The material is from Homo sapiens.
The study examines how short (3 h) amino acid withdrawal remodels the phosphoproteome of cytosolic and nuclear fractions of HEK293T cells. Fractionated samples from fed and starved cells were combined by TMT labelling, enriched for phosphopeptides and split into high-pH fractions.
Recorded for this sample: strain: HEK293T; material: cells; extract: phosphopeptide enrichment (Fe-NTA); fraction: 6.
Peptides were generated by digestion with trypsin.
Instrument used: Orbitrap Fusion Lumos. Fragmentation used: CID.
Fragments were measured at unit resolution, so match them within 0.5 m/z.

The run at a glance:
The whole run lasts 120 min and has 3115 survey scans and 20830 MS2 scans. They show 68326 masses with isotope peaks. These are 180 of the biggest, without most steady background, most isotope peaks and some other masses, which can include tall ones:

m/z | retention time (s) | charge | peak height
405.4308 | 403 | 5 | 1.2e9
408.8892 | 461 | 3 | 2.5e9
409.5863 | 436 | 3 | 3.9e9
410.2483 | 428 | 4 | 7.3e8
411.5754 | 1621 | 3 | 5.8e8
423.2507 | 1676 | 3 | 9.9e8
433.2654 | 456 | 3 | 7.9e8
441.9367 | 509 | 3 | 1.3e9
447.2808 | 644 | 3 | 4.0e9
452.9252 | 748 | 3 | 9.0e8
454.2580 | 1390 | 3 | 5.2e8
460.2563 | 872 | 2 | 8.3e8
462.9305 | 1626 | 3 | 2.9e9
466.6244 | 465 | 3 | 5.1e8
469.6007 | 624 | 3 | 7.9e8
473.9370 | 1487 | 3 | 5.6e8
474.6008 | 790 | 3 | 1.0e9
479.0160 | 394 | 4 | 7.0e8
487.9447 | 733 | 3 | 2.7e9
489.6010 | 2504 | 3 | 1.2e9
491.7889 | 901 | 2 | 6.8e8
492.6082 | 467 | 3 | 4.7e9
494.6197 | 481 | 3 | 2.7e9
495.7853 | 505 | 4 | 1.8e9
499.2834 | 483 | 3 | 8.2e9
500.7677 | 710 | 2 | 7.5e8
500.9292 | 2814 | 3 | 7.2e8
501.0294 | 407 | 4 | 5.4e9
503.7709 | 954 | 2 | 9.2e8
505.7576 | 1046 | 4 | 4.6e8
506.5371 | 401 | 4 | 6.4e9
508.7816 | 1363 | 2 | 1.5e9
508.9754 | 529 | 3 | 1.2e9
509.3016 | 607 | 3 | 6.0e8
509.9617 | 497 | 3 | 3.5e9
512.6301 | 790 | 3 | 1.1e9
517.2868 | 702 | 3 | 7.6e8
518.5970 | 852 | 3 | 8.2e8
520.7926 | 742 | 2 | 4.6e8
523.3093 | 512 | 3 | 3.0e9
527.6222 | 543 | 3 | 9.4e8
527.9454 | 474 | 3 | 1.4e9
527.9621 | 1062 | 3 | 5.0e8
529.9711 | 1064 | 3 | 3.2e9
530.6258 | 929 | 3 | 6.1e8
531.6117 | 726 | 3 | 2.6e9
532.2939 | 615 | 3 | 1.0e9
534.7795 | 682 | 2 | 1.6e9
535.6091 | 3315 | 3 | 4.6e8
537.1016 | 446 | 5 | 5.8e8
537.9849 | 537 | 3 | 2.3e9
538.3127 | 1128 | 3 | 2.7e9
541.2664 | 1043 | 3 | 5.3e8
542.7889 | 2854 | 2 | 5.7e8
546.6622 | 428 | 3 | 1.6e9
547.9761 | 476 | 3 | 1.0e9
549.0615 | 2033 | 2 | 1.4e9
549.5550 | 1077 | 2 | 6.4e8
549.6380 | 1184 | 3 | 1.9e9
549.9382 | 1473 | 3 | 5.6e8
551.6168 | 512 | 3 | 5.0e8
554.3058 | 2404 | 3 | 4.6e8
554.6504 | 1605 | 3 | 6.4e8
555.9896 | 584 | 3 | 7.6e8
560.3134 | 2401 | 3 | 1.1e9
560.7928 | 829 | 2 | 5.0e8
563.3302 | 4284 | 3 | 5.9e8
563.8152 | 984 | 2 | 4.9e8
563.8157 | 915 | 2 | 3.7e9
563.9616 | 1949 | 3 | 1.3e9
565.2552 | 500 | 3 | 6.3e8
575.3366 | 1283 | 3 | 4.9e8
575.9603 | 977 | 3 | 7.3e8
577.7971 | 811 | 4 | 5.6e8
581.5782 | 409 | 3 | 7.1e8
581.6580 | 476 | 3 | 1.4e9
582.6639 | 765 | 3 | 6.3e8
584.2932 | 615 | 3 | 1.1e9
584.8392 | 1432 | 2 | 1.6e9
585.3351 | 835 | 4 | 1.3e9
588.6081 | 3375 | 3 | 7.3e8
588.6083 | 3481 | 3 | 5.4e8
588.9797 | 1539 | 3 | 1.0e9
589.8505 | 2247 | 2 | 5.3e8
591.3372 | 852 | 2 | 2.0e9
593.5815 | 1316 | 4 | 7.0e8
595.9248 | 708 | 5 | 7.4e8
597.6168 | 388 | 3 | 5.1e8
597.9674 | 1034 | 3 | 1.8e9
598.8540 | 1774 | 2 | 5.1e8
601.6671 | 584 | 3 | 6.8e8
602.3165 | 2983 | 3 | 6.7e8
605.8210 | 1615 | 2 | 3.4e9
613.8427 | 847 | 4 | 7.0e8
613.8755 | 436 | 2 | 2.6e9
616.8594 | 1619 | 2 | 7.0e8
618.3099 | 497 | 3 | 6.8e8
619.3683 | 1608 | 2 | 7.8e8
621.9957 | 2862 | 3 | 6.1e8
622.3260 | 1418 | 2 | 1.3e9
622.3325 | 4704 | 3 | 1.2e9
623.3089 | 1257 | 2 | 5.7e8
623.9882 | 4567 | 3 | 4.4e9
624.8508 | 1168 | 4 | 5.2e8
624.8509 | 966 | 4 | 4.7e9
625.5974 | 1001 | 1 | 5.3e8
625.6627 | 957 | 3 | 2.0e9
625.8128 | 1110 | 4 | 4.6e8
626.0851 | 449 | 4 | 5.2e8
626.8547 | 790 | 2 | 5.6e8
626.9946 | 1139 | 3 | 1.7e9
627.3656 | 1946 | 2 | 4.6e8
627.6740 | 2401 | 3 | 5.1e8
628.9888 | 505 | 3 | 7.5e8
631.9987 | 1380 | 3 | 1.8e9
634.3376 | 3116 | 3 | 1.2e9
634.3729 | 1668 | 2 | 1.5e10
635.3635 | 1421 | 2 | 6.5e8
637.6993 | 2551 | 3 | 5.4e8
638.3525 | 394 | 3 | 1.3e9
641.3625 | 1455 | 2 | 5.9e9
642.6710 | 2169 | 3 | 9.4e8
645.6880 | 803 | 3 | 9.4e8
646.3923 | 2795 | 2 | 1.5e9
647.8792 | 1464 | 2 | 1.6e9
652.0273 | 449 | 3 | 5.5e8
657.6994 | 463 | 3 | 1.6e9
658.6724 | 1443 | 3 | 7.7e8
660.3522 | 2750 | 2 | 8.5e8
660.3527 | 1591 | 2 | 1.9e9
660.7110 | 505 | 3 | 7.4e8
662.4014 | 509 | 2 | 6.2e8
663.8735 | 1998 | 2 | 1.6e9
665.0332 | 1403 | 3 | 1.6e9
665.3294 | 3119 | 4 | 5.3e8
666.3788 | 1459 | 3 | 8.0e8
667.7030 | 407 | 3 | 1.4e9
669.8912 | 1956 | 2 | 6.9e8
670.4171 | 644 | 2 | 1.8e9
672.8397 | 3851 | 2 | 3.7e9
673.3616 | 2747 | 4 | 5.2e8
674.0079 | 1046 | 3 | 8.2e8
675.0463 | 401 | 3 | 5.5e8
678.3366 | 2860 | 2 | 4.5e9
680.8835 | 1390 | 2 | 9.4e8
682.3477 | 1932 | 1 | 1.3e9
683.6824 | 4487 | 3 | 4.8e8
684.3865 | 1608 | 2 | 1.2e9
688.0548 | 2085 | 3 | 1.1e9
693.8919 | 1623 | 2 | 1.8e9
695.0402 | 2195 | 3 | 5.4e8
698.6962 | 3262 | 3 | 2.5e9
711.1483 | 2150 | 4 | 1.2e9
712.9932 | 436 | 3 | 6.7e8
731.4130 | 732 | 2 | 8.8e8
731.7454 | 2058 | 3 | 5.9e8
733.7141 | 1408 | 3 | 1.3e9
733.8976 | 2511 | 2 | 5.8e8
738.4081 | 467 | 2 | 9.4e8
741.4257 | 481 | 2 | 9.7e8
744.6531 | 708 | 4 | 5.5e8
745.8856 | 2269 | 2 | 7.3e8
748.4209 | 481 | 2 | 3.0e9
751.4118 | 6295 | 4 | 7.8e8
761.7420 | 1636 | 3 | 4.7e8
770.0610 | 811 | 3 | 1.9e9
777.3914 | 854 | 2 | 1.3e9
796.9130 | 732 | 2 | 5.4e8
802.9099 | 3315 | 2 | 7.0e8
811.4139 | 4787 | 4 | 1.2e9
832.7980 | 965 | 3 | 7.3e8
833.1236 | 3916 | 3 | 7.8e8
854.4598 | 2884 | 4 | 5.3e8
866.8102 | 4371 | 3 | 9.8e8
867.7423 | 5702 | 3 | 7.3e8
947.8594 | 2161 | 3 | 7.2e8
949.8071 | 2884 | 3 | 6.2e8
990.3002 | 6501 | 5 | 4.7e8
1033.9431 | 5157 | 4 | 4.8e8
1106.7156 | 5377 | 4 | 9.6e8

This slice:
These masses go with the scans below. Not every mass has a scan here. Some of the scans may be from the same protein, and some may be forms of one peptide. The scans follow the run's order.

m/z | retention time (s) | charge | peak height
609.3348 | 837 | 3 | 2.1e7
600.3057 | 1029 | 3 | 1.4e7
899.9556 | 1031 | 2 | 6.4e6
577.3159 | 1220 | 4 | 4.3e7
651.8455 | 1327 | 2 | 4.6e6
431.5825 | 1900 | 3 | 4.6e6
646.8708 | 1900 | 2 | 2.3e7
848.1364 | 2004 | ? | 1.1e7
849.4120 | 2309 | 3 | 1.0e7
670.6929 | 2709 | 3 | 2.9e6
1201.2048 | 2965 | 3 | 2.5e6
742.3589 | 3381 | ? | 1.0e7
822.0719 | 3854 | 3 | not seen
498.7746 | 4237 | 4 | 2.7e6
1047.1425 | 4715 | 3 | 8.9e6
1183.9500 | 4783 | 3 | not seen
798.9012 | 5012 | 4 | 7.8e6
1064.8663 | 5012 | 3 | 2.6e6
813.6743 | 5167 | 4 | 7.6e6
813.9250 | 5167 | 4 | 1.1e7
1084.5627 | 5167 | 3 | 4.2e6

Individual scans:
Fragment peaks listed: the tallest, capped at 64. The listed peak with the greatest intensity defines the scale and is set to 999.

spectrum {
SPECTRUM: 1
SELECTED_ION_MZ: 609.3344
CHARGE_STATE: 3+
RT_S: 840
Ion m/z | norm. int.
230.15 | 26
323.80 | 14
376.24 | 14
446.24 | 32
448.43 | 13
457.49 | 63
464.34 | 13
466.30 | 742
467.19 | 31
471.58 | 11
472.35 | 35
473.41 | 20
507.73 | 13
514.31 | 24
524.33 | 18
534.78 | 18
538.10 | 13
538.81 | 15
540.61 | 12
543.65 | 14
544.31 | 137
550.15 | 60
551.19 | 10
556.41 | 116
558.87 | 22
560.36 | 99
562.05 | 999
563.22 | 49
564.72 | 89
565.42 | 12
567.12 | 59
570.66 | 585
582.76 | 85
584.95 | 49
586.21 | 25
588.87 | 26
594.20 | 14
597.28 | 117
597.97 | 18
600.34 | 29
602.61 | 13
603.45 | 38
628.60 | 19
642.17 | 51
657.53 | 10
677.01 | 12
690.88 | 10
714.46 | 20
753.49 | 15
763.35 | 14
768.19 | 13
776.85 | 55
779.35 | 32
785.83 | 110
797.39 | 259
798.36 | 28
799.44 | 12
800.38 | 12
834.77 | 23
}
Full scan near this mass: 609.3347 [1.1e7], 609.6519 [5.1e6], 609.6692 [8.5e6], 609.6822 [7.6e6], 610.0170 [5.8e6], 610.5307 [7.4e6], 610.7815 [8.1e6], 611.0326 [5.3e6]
Matched peaks: 466.30 is y6^2+, 514.31 is b3 +(tmt)-ANV, 797.39 is b6-98, 603.45 is p-18^3+, 798.36 is b6-98 isotope
Call: (tmt)-ANVVTT(ph)PSTNRK(tmt)
Confidence: highly likely

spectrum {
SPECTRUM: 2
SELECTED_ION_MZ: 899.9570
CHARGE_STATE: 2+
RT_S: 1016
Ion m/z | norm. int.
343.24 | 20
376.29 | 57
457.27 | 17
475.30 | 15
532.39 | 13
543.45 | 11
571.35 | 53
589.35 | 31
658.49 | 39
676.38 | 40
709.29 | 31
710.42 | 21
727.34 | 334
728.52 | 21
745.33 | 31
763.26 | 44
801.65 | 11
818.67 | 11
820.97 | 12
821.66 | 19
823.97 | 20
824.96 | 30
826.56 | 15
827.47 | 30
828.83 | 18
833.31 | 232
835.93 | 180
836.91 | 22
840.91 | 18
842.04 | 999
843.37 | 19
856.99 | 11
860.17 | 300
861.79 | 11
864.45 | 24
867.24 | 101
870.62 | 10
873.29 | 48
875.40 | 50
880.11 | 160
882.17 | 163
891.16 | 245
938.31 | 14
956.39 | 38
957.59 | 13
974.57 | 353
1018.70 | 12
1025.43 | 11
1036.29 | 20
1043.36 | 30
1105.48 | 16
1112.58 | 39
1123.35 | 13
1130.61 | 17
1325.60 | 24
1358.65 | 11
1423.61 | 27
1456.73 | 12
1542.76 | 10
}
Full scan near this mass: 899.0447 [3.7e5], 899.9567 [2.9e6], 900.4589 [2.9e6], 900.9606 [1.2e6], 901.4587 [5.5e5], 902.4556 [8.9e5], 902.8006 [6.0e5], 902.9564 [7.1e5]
Matched peaks: 376.29 is y1 +K(tmt), 475.30 is y2 +V, 532.39 is y3 +G, 589.35 is y4 +G, 676.38 is y5 +S, 974.57 is y8 +PNS, 343.24 is b1 +(tmt)-L, 1423.61 is b12, 745.33 is y6-18, 956.39 is y8-18, 1130.61 is y10-98, 1358.65 is y12-98, 727.34 is b5-98, 1025.43 is b8-98, 1105.48 is b8-18, 1112.58 is b9-98, 891.16 is p-18^2+, 728.52 is b5-98 isotope
Call: (tmt)-LNNSS(ph)PNSSGGVK(tmt)
Confidence: highly likely

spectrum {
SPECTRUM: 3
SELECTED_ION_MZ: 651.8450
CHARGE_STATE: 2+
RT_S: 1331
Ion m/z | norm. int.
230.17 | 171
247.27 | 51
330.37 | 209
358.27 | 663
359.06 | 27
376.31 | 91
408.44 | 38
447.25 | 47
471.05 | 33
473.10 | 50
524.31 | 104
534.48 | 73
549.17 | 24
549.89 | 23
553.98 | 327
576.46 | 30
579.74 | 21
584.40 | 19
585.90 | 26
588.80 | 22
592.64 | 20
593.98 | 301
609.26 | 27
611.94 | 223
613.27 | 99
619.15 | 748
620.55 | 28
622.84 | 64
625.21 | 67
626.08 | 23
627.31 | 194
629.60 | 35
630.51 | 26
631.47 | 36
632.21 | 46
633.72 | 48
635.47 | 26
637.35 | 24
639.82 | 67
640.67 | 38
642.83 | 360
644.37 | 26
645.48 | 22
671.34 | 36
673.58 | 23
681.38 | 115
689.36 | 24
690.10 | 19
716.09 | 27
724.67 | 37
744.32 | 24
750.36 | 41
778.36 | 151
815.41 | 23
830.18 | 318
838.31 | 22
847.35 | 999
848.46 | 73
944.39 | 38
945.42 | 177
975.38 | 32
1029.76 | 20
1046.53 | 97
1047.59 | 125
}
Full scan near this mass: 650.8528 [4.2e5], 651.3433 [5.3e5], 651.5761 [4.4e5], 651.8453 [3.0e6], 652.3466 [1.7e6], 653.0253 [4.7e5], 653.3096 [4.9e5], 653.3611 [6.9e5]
Matched peaks: 376.31 is y1 +K(tmt), 447.25 is y2 +A, 534.48 is y3 +S, 681.38 is y4 +F, 945.42 is y6 +PS(ph), 358.27 is b1 +(tmt)-Q, 524.31 is b3-98, 671.34 is b4-98, 838.31 is b5-18, 330.37 is a1, 642.83 is p-18^2+
Call: (tmt)-QPS(ph)FSAK(tmt)
Confidence: highly likely

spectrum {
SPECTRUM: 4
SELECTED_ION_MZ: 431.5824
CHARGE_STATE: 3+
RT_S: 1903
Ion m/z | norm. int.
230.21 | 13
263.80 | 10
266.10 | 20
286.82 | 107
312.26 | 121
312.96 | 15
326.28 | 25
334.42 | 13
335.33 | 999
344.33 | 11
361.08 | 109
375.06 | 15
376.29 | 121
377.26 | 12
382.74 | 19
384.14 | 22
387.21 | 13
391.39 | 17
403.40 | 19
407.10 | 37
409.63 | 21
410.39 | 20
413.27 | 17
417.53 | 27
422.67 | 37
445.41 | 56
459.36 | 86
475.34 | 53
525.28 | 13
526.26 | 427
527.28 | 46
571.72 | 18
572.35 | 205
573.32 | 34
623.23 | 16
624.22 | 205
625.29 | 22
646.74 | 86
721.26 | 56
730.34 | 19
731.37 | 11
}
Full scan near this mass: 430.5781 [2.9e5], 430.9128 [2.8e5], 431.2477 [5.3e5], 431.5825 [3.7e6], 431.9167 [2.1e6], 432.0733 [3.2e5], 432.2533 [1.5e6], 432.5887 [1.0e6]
Matched peaks: 376.29 is y1 +K(tmt), 572.35 is y3 +PV, 286.82 is y3^2+, 335.33 is y4^2+ +P, 624.22 is b4, 721.26 is b5 +P, 361.08 is b5^2+, 409.63 is b6^2+ +P, 459.36 is b7^2+ +V, 526.26 is b4-98, 312.26 is b5-98^2+, 377.26 is y1 isotope, 527.28 is b4-98 isotope, 573.32 is y3 isotope, 625.29 is b4 isotope
Call: (tmt)-GGS(ph)LPPVK(tmt)
Confidence: almost certain

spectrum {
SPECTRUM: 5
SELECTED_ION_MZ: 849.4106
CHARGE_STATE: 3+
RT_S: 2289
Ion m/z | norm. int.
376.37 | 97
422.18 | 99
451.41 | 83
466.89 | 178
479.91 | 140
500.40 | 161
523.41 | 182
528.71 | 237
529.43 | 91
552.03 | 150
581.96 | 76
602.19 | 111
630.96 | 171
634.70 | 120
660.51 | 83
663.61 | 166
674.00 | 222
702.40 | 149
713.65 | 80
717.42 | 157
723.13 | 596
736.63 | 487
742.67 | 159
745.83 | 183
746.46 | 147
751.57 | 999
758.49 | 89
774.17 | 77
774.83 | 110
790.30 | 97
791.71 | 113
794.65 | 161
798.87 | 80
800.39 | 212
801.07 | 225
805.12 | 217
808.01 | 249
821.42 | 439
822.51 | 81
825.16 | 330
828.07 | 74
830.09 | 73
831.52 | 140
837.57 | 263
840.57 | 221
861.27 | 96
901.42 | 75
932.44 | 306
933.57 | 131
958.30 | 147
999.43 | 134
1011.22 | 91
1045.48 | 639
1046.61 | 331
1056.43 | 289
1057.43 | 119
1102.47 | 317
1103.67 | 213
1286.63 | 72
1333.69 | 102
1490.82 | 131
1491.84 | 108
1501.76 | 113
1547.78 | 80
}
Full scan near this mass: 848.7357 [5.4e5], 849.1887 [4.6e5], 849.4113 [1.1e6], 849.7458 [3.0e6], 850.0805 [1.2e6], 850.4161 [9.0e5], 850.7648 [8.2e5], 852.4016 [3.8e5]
Matched peaks: 376.37 is y1 +K(tmt), 758.49 is y5, 999.43 is y8 +PSG, 500.40 is y8^2+, 1056.43 is y9 +G, 528.71 is y9^2+, 602.19 is y10^2+ +F, 630.96 is y11^2+ +G, 723.13 is y13^2+ +PS, 1501.76 is y14 +G, 751.57 is y14^2+, 808.01 is y15^2+ +L, 790.30 is b8, 861.27 is b9 +A, 932.44 is b10 +A, 1045.48 is b11 +L, 1102.47 is b12 +G, 552.03 is b12^2+, 1286.63 is b14 +PS, 1490.82 is b16 +GF, 745.83 is b16^2+, 1547.78 is b17 +G, 774.83 is b17^2+, 717.42 is y6-98, 901.42 is y8-98, 479.91 is y9-98^2+, 581.96 is y11-98^2+, 702.40 is y14-98^2+, 798.87 is y15-18^2+, 794.65 is y16-98^2+, 830.09 is y17-98^2+, 736.63 is b16-18^2+, 674.00 is y13-98^2+ or y12^2+, 958.30 is b22-98^2+ or y9-98, 933.57 is b10 isotope, 1046.61 is b11 isotope, 1057.43 is y9 isotope, 1103.67 is b12 isotope, 1491.84 is b16 isotope
Call: (tmt)-ASGSGGGSAALGPSGFGPSGGS(ph)GTK(tmt)
Confidence: about even
Alternative assignments: (tmt)-ASGSGGGSAALGPSGFGPSGGSGT(ph)K(tmt) [about even]

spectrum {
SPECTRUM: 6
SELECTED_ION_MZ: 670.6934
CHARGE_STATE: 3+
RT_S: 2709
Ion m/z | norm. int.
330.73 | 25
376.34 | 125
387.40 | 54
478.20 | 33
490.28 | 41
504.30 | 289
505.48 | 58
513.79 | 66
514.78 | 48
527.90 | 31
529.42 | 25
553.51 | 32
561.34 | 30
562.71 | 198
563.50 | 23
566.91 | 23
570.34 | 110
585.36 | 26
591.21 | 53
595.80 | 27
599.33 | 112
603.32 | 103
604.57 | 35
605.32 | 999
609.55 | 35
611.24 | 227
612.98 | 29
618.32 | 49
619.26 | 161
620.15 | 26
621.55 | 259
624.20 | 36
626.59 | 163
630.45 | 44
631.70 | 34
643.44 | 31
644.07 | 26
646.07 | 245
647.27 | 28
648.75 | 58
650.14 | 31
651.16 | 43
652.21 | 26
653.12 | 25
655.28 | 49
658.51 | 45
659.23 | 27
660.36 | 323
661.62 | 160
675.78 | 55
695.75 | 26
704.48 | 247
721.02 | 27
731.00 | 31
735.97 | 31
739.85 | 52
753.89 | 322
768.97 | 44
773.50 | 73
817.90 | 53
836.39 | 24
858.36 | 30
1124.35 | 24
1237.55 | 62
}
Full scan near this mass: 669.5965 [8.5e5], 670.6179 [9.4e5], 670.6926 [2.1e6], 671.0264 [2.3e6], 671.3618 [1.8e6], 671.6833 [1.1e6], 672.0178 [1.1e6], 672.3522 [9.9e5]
Matched peaks: 376.34 is y1 +K(tmt), 504.30 is y2 +Q, 603.32 is y3 +V, 660.36 is y4 +G, 330.73 is y4^2+, 773.50 is y5 +L, 527.90 is y8^2+ +PAL, 611.24 is y9^2+ +S(ph), 562.71 is b8^2+, 1237.55 is b9 +L, 619.26 is b9^2+, 675.78 is b10^2+ +L, 704.48 is b11^2+ +G, 753.89 is b12^2+ +V, 817.90 is b13^2+ +Q, 585.36 is y3-18, 858.36 is b6-98, 478.20 is b7-98^2+, 513.79 is b8-98^2+, 570.34 is b9-98^2+, 626.59 is b10-98^2+, 768.97 is b13-98^2+, 505.48 is y2 isotope
Call: (tmt)-TSQENS(ph)PALLGVQK(tmt)
Confidence: highly likely

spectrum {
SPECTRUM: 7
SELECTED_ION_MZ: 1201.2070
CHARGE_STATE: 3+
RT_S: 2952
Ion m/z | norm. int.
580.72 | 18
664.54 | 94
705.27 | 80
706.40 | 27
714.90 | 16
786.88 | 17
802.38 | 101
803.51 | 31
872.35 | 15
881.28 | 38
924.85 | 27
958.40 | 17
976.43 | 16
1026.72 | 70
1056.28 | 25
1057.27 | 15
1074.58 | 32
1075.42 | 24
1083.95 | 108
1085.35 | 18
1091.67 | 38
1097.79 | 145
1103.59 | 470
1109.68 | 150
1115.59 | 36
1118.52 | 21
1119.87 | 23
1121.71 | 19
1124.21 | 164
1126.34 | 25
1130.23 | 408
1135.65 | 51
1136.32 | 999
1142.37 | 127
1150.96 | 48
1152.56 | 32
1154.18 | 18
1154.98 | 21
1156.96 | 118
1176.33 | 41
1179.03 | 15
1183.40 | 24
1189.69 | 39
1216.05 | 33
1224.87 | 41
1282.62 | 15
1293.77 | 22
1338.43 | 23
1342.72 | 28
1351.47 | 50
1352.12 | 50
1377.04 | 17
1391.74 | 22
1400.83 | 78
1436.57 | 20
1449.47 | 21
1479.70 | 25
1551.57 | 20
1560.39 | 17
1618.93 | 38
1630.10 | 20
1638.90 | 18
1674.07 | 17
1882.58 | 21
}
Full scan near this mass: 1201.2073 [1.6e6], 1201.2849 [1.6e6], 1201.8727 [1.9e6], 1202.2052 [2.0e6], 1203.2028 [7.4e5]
Matched peaks: 802.38 is y5, 664.54 is y8^2+ +PAK(tmt), 1026.72 is y16^2+, 1083.95 is y17^2+ +N, 1224.87 is y19^2+ +S(ph)D, 1074.58 is y17-18^2+, 1056.28 is b7-98, 1136.32 is b7-18, 1338.43 is b9-98, 1351.47 is b21-98^2+, 1126.34 is a7, 705.27 is y4 or b4, 803.51 is y5 isotope, 1057.27 is b7-98 isotope
Call: (tmt)-RFGDS(ph)S(ph)DS(ph)DNGFSSTGSTPAK(tmt)PTVEK(tmt)
Confidence: less likely
Alternative assignments: (tmt)-RFGDS(ph)S(ph)DSDNGFSS(ph)TGSTPAK(tmt)PTVEK(tmt) [less likely]

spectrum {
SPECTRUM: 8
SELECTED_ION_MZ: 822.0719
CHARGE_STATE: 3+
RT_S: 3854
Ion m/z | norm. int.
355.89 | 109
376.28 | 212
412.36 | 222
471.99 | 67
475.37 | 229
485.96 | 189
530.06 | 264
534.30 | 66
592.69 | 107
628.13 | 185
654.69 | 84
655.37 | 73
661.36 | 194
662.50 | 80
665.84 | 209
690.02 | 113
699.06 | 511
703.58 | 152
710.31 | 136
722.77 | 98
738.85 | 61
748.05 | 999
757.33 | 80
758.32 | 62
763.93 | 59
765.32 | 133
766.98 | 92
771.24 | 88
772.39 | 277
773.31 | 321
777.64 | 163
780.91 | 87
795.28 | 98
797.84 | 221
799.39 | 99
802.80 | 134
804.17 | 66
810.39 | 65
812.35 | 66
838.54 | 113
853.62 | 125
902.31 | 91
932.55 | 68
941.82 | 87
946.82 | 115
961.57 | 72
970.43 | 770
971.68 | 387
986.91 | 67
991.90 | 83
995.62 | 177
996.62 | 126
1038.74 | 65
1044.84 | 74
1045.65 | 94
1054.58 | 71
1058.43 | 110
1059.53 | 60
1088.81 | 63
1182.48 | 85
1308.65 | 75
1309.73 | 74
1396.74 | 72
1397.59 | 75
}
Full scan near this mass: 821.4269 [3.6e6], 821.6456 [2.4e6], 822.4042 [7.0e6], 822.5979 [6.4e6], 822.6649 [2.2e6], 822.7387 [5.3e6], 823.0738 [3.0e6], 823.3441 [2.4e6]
Matched peaks: 376.28 is y1 +K(tmt), 475.37 is y2 +V, 661.36 is y3 +W, 961.57 is y6 +GDQ, 1058.43 is y7 +P, 530.06 is y7^2+, 1397.59 is y10 +DGS(ph), 748.05 is y11^2+ +P, 941.82 is y14^2+ +QLF, 710.31 is b4, 355.89 is b4^2+, 412.36 is b5^2+ +L, 970.43 is b6 +F, 485.96 is b6^2+, 534.30 is b7^2+ +P, 1182.48 is b8 +D, 780.91 is b12^2+, 838.54 is b13^2+ +D, 902.31 is b14^2+ +Q, 995.62 is b15^2+ +W, 1044.84 is b16^2+ +V, 592.69 is y9-98^2+, 1396.74 is y11-98, 738.85 is y11-18^2+, 812.35 is y12-18^2+, 1308.65 is b10-98, 654.69 is b10-98^2+, 853.62 is b14-98^2+, 699.06 is y10^2+ or y11-98^2+, 703.58 is b11-98^2+ or b10^2+, 662.50 is y3 isotope, 1059.53 is y7 isotope, 1309.73 is b10-98 isotope
Call: (tmt)-HSQQLFPDGS(ph)PGDQWVK(tmt)
Confidence: almost certain

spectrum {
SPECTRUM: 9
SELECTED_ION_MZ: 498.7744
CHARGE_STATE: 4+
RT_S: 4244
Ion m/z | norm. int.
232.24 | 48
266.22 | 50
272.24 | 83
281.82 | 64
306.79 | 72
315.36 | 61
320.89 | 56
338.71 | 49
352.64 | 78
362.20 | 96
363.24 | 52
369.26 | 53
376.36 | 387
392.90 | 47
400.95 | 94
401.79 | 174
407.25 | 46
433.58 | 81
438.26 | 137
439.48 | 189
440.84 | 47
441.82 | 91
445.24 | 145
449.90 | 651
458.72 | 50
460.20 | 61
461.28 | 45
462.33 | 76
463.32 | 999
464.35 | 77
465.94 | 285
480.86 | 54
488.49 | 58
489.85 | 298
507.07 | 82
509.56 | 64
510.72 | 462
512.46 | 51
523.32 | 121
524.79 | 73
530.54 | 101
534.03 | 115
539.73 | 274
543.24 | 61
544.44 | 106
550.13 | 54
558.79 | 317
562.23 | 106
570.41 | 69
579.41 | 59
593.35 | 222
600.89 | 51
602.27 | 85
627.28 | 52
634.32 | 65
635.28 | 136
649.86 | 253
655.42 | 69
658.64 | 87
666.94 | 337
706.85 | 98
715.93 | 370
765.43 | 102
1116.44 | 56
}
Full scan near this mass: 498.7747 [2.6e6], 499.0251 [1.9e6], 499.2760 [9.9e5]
Matched peaks: 376.36 is y1 +K(tmt), 463.32 is y2 +S, 232.24 is y2^2+, 562.23 is y3 +V, 281.82 is y3^2+, 338.71 is y4^2+ +N, 579.41 is y9^2+, 460.20 is b2 +(tmt)-TE, 523.32 is b7^2+, 1116.44 is b8 +A, 558.79 is b8^2+, 602.27 is b9^2+ +S, 715.93 is b11^2+ +LN, 765.43 is b12^2+ +V, 445.24 is y2-18, 544.44 is y3-18, 543.24 is b3-98, 593.35 is b9-18^2+, 649.86 is b10-18^2+, 666.94 is b11-98^2+, 706.85 is b11-18^2+, 464.35 is y2 isotope
Call: (tmt)-TET(ph)PPPLASLNVSK(tmt)
Confidence: highly likely
Alternative assignments: (tmt)-T(ph)ETPPPLASLNVSK(tmt) [less likely]

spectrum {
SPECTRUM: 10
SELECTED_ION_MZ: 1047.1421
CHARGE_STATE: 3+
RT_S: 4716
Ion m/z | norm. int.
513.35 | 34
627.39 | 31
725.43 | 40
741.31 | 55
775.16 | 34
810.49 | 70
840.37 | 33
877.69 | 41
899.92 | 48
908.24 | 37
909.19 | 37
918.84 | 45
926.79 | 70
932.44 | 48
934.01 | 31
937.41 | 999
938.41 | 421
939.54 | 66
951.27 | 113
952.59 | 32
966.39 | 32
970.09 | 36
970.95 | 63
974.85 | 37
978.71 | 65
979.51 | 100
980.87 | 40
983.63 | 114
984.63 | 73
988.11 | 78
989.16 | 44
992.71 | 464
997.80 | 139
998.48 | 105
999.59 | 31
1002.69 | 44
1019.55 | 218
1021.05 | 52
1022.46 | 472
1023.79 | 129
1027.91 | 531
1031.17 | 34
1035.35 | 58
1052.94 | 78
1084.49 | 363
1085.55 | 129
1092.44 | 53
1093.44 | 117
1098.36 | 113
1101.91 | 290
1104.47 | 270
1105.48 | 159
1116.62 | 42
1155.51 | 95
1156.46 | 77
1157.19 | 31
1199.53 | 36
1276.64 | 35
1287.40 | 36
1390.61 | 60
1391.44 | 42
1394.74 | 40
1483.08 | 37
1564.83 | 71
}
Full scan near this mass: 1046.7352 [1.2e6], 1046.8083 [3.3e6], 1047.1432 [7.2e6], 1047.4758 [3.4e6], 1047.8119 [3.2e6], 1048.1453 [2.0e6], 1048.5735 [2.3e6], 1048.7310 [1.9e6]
Matched peaks: nothing assigned
Call: no confident match

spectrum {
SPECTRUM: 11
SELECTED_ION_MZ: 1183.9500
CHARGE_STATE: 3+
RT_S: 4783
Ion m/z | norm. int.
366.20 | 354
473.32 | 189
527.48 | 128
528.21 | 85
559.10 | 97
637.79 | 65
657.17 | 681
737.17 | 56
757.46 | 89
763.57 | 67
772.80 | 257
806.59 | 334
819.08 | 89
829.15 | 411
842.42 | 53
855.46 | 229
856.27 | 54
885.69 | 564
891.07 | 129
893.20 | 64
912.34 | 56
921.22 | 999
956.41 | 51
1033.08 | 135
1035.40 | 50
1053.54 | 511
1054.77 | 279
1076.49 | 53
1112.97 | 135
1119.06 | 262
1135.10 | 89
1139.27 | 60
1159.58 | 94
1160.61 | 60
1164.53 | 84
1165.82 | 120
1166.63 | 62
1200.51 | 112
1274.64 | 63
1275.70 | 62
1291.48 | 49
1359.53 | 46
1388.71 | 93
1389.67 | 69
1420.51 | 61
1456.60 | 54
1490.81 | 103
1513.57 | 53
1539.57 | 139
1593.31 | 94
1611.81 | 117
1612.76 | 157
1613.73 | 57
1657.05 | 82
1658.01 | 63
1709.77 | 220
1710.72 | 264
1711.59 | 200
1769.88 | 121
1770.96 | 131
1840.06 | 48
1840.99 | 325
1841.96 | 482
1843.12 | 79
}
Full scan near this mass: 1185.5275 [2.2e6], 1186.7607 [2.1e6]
Matched peaks: 473.32 is y2 +PK(tmt), 956.41 is y7, 1053.54 is y8 +P, 527.48 is y8^2+, 1291.48 is y10 +AS(ph), 1388.71 is y11 +P, 1612.76 is y13 +GS(ph), 1709.77 is y14 +P, 855.46 is y14^2+, 891.07 is y15^2+ +A, 1076.49 is b6, 637.79 is b8^2+ +PT, 737.17 is b10^2+ +PT, 772.80 is b11^2+ +A, 1657.05 is b12 +I, 829.15 is b12^2+, 1769.88 is b13 +L, 885.69 is b13^2+, 1840.99 is b14 +A, 921.22 is b14^2+, 1165.82 is b19^2+, 1539.57 is b26^2+, 1611.81 is y14-98, 806.59 is y14-98^2+, 1033.08 is b17-98^2+, 1200.51 is b20-98^2+, 1389.67 is y11 isotope, 1613.73 is y13 isotope, 1658.01 is b12 isotope, 1710.72 is y14 isotope, 1770.96 is b13 isotope
Call: (tmt)-K(tmt)ADTTTPTPTAILAPGS(ph)PAS(ph)PPGSLEPK(tmt)
Confidence: almost certain

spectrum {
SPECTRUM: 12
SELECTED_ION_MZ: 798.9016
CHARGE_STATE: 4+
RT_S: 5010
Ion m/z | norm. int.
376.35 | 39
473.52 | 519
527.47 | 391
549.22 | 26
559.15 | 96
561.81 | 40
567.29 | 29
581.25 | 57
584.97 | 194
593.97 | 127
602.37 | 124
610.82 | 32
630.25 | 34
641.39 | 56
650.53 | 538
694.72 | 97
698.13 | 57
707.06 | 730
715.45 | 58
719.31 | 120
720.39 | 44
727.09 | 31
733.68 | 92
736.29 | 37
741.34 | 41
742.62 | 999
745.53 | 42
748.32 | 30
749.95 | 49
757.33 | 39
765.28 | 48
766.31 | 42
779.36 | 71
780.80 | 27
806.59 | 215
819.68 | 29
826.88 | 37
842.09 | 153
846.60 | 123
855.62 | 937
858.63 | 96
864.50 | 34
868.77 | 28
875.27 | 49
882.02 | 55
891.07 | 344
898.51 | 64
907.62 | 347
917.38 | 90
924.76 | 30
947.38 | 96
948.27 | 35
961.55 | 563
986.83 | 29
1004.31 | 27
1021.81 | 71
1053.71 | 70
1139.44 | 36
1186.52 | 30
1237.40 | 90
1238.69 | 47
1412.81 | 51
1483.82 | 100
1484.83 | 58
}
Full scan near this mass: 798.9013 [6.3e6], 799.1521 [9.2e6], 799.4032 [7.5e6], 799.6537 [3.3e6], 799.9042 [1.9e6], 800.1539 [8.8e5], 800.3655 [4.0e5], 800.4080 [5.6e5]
Against scan 11, the neutral mass is about 357.25 Da lighter. Shared peaks include that scan's y2, y8, y8^2+, y14^2+ and y15^2+. Shifted by that mass, divided by the ion's charge: scan 11's b6 to 719.31 (b5 here), b11^2+ to 593.97 (b10^2+ here), b12^2+ to 650.53 (b11^2+ here), b13 to 1412.81 (b12 here), b13^2+ to 707.06 (b12^2+ here).
Matched peaks: 376.35 is y1 +K(tmt), 473.52 is y2 +P, 602.37 is y3 +E, 715.45 is y4 +L, 1053.71 is y8, 527.47 is y8^2+, 610.82 is y9^2+ +S(ph), 694.72 is y11^2+ +PA, 855.62 is y14^2+ +PGS(ph), 891.07 is y15^2+ +A, 947.38 is y16^2+ +L, 1004.31 is y17^2+ +I, 1237.40 is y22^2+, 719.31 is b5, 917.38 is b7 +PT, 1186.52 is b10 +PTA, 593.97 is b10^2+, 650.53 is b11^2+ +I, 1412.81 is b12 +L, 707.06 is b12^2+, 1483.82 is b13 +A, 742.62 is b13^2+, 819.68 is b15^2+ +PG, 561.81 is y9-98^2+, 846.60 is y14-18^2+, 842.09 is y15-98^2+, 898.51 is y16-98^2+, 733.68 is b13-18^2+, 806.59 is y14-98^2+ or y13^2+, 720.39 is b5 isotope, 1484.83 is b13 isotope
Call: (tmt)-ADTTTPTPTAILAPGS(ph)PAS(ph)PPGSLEPK(tmt)
Confidence: highly likely
Alternative assignments: (tmt)-ADTTTPTPTAILAPGS(ph)PASPPGS(ph)LEPK(tmt) [less likely]

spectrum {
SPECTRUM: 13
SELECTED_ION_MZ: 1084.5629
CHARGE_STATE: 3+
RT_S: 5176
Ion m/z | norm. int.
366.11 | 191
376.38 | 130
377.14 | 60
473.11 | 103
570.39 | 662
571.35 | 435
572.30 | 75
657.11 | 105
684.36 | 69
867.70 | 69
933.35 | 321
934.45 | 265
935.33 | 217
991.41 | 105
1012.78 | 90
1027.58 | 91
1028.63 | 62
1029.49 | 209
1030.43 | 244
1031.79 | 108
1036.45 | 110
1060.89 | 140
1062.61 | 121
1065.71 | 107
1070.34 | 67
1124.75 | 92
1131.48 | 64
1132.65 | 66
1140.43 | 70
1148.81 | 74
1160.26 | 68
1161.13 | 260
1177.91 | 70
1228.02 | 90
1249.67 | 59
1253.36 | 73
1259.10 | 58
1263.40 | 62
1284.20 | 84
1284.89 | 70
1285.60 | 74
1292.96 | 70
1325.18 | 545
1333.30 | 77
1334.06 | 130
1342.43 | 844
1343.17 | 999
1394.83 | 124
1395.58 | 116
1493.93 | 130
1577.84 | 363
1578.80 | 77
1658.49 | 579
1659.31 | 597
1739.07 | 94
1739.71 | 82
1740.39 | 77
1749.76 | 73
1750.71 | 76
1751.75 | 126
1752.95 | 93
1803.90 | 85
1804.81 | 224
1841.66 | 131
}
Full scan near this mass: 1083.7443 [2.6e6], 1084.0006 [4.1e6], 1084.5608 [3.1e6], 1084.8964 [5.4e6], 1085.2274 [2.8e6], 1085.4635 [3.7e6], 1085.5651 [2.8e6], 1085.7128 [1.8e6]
Matched peaks: 376.38 is y1 +K(tmt), 473.11 is y2 +P, 570.39 is y3 +P, 1160.26 is y18^2+, 933.35 is b7, 1030.43 is b8 +P, 1285.60 is b21^2+, 1062.61 is y17-98^2+, 1292.96 is b22-98^2+
Call: (tmt)-ATSTTELPPEYLTSPLSQQS(ph)QLPPK(tmt)
Confidence: less likely
Alternative assignments: (tmt)-ATSTTELPPEYLTS(ph)PLSQQSQLPPK(tmt) [less likely]; (tmt)-ATSTTELPPEYLTSPLS(ph)QQSQLPPK(tmt) [less likely]; (tmt)-ATSTTELPPEYLT(ph)SPLSQQSQLPPK(tmt) [less likely]

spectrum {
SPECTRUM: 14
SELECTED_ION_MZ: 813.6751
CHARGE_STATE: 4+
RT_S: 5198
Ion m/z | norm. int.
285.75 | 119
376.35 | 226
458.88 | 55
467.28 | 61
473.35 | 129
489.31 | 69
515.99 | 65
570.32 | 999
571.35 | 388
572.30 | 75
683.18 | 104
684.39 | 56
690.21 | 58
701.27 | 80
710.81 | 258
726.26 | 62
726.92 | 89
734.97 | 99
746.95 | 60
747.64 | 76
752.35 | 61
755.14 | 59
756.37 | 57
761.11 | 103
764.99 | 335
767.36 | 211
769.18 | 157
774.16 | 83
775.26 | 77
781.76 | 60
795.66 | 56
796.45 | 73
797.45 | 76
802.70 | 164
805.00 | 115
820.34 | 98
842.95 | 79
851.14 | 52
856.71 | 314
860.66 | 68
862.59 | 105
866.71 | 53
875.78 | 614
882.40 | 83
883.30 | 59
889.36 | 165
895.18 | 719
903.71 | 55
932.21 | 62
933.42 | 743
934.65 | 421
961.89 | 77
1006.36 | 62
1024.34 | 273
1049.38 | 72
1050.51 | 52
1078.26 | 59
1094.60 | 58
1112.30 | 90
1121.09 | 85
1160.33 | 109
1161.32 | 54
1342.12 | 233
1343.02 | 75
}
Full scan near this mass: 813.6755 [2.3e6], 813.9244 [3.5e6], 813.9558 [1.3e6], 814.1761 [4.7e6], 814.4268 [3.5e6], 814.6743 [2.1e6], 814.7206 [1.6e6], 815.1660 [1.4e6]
Matched peaks: 376.35 is y1 +K(tmt), 473.35 is y2 +P, 570.32 is y3 +P, 285.75 is y3^2+, 683.18 is y4 +L, 860.66 is y13^2+, 1160.33 is y18^2+, 489.31 is b3 +(tmt)-ATS, 820.34 is b6 +TTE, 933.42 is b7 +L, 767.36 is b12^2+, 1049.38 is b17^2+, 1342.12 is b22^2+, 761.11 is y12-98^2+, 571.35 is y3 isotope
Call: (tmt)-ATSTTELPPEYLTS(ph)PLSQQSQLPPK(tmt)
Confidence: more likely than not
Alternative assignments: (tmt)-ATSTTELPPEYLTSPLSQQS(ph)QLPPK(tmt) [less likely]; (tmt)-ATSTTELPPEYLTSPLS(ph)QQSQLPPK(tmt) [less likely]

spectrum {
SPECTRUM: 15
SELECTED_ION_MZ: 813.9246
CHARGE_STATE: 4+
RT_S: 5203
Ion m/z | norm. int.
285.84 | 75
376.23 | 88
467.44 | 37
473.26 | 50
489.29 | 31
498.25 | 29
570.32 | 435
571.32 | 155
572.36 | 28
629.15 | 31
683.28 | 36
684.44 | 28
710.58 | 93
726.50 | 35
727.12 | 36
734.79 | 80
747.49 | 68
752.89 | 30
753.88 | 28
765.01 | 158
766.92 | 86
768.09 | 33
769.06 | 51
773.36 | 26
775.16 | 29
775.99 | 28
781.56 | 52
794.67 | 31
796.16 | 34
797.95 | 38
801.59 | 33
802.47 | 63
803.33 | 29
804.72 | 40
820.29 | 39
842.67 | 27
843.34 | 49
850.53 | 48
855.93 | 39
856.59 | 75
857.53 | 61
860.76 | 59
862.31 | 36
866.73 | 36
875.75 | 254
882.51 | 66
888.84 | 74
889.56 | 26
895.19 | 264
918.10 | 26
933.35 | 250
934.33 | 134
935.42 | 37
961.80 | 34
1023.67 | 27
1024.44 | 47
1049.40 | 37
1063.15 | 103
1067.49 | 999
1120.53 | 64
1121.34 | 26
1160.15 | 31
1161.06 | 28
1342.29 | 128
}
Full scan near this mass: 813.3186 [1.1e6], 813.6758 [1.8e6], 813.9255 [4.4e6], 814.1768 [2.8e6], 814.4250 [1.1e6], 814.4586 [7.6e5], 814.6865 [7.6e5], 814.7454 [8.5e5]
Matched peaks: 376.23 is y1 +K(tmt), 473.26 is y2 +P, 570.32 is y3 +P, 683.28 is y4 +L, 1063.15 is y16^2+, 1160.15 is y18^2+ +PP, 489.29 is b3 +(tmt)-ATS, 820.29 is b6 +TTE, 933.35 is b7 +L, 710.58 is b11^2+, 766.92 is b12^2+ +L, 571.32 is y3 isotope, 934.33 is b7 isotope
Call: (tmt)-ATSTTELPPEYLTS(ph)PLSQQSQLPPK(tmt) via the M+1 peak
Confidence: more likely than not
Alternative assignments: (tmt)-ATSTTELPPEYLT(ph)SPLSQQSQLPPK(tmt) via the M+1 peak [less likely]

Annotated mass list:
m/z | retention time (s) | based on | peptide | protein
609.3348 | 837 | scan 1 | (tmt)-ANVVTT(ph)PSTNRK(tmt) | ANKHD1 (or a close relative)
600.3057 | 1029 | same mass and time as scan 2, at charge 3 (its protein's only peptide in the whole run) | (tmt)-LNNSS(ph)PNSSGGVK(tmt) | ELL2 (rests on one peptide)
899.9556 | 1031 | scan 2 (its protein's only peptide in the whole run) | (tmt)-LNNSS(ph)PNSSGGVK(tmt) | ELL2 (rests on one peptide)
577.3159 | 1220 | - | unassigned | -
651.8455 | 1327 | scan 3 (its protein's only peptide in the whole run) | (tmt)-QPS(ph)FSAK(tmt) | PTTG1 (or a close relative) (rests on one peptide)
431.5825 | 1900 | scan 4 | (tmt)-GGS(ph)LPPVK(tmt) | MTA1
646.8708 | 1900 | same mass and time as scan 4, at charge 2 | (tmt)-GGS(ph)LPPVK(tmt) | MTA1
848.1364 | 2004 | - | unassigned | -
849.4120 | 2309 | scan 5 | (tmt)-ASGSGGGSAALGPSGFGPSGGS(ph)GTK(tmt) (site uncertain) | BRD2
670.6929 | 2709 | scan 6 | (tmt)-TSQENS(ph)PALLGVQK(tmt) | ANKHD1 (or a close relative)
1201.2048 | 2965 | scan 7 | (tmt)-RFGDS(ph)S(ph)DS(ph)DNGFSSTGSTPAK(tmt)PTVEK(tmt) (only a guess) | DCP2, if the peptide is right
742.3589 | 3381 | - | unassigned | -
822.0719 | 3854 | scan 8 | (tmt)-HSQQLFPDGS(ph)PGDQWVK(tmt) | DCP2
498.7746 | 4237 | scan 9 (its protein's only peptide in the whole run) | (tmt)-TET(ph)PPPLASLNVSK(tmt) (site uncertain) | LSM12 (rests on one peptide)
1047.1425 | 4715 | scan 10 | unassigned | -
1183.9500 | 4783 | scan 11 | (tmt)-K(tmt)ADTTTPTPTAILAPGS(ph)PAS(ph)PPGSLEPK(tmt) | BRD2
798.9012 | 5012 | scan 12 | (tmt)-ADTTTPTPTAILAPGS(ph)PAS(ph)PPGSLEPK(tmt) (site uncertain) | BRD2
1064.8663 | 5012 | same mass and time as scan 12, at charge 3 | (tmt)-ADTTTPTPTAILAPGS(ph)PAS(ph)PPGSLEPK(tmt) (site uncertain) | BRD2
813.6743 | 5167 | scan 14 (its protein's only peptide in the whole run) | (tmt)-ATSTTELPPEYLTS(ph)PLSQQSQLPPK(tmt) (site uncertain) | HGS (rests on one peptide)
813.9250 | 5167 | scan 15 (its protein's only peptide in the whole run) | (tmt)-ATSTTELPPEYLTS(ph)PLSQQSQLPPK(tmt) via the M+1 peak (uncertain) | HGS, if the peptide is right (rests on one peptide)
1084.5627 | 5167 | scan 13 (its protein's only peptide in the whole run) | (tmt)-ATSTTELPPEYLTSPLSQQS(ph)QLPPK(tmt) (site uncertain) | HGS (rests on one peptide)

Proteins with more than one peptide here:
- Scans 1 and 6: 2 peptides of Isoform 6 of Ankyrin repeat and KH domain-containing protein 1 (ANKHD1, Q8IWZ3-6). These scans cover residues 735-748 and 1533-1544 of its 2617 residues. Each could also come from a close relative.
- Scans 5, 11 and 12: 3 peptides of Bromodomain-containing protein 2 (BRD2, P25440). These scans cover residues 282-309 and 590-614 of its 801 residues.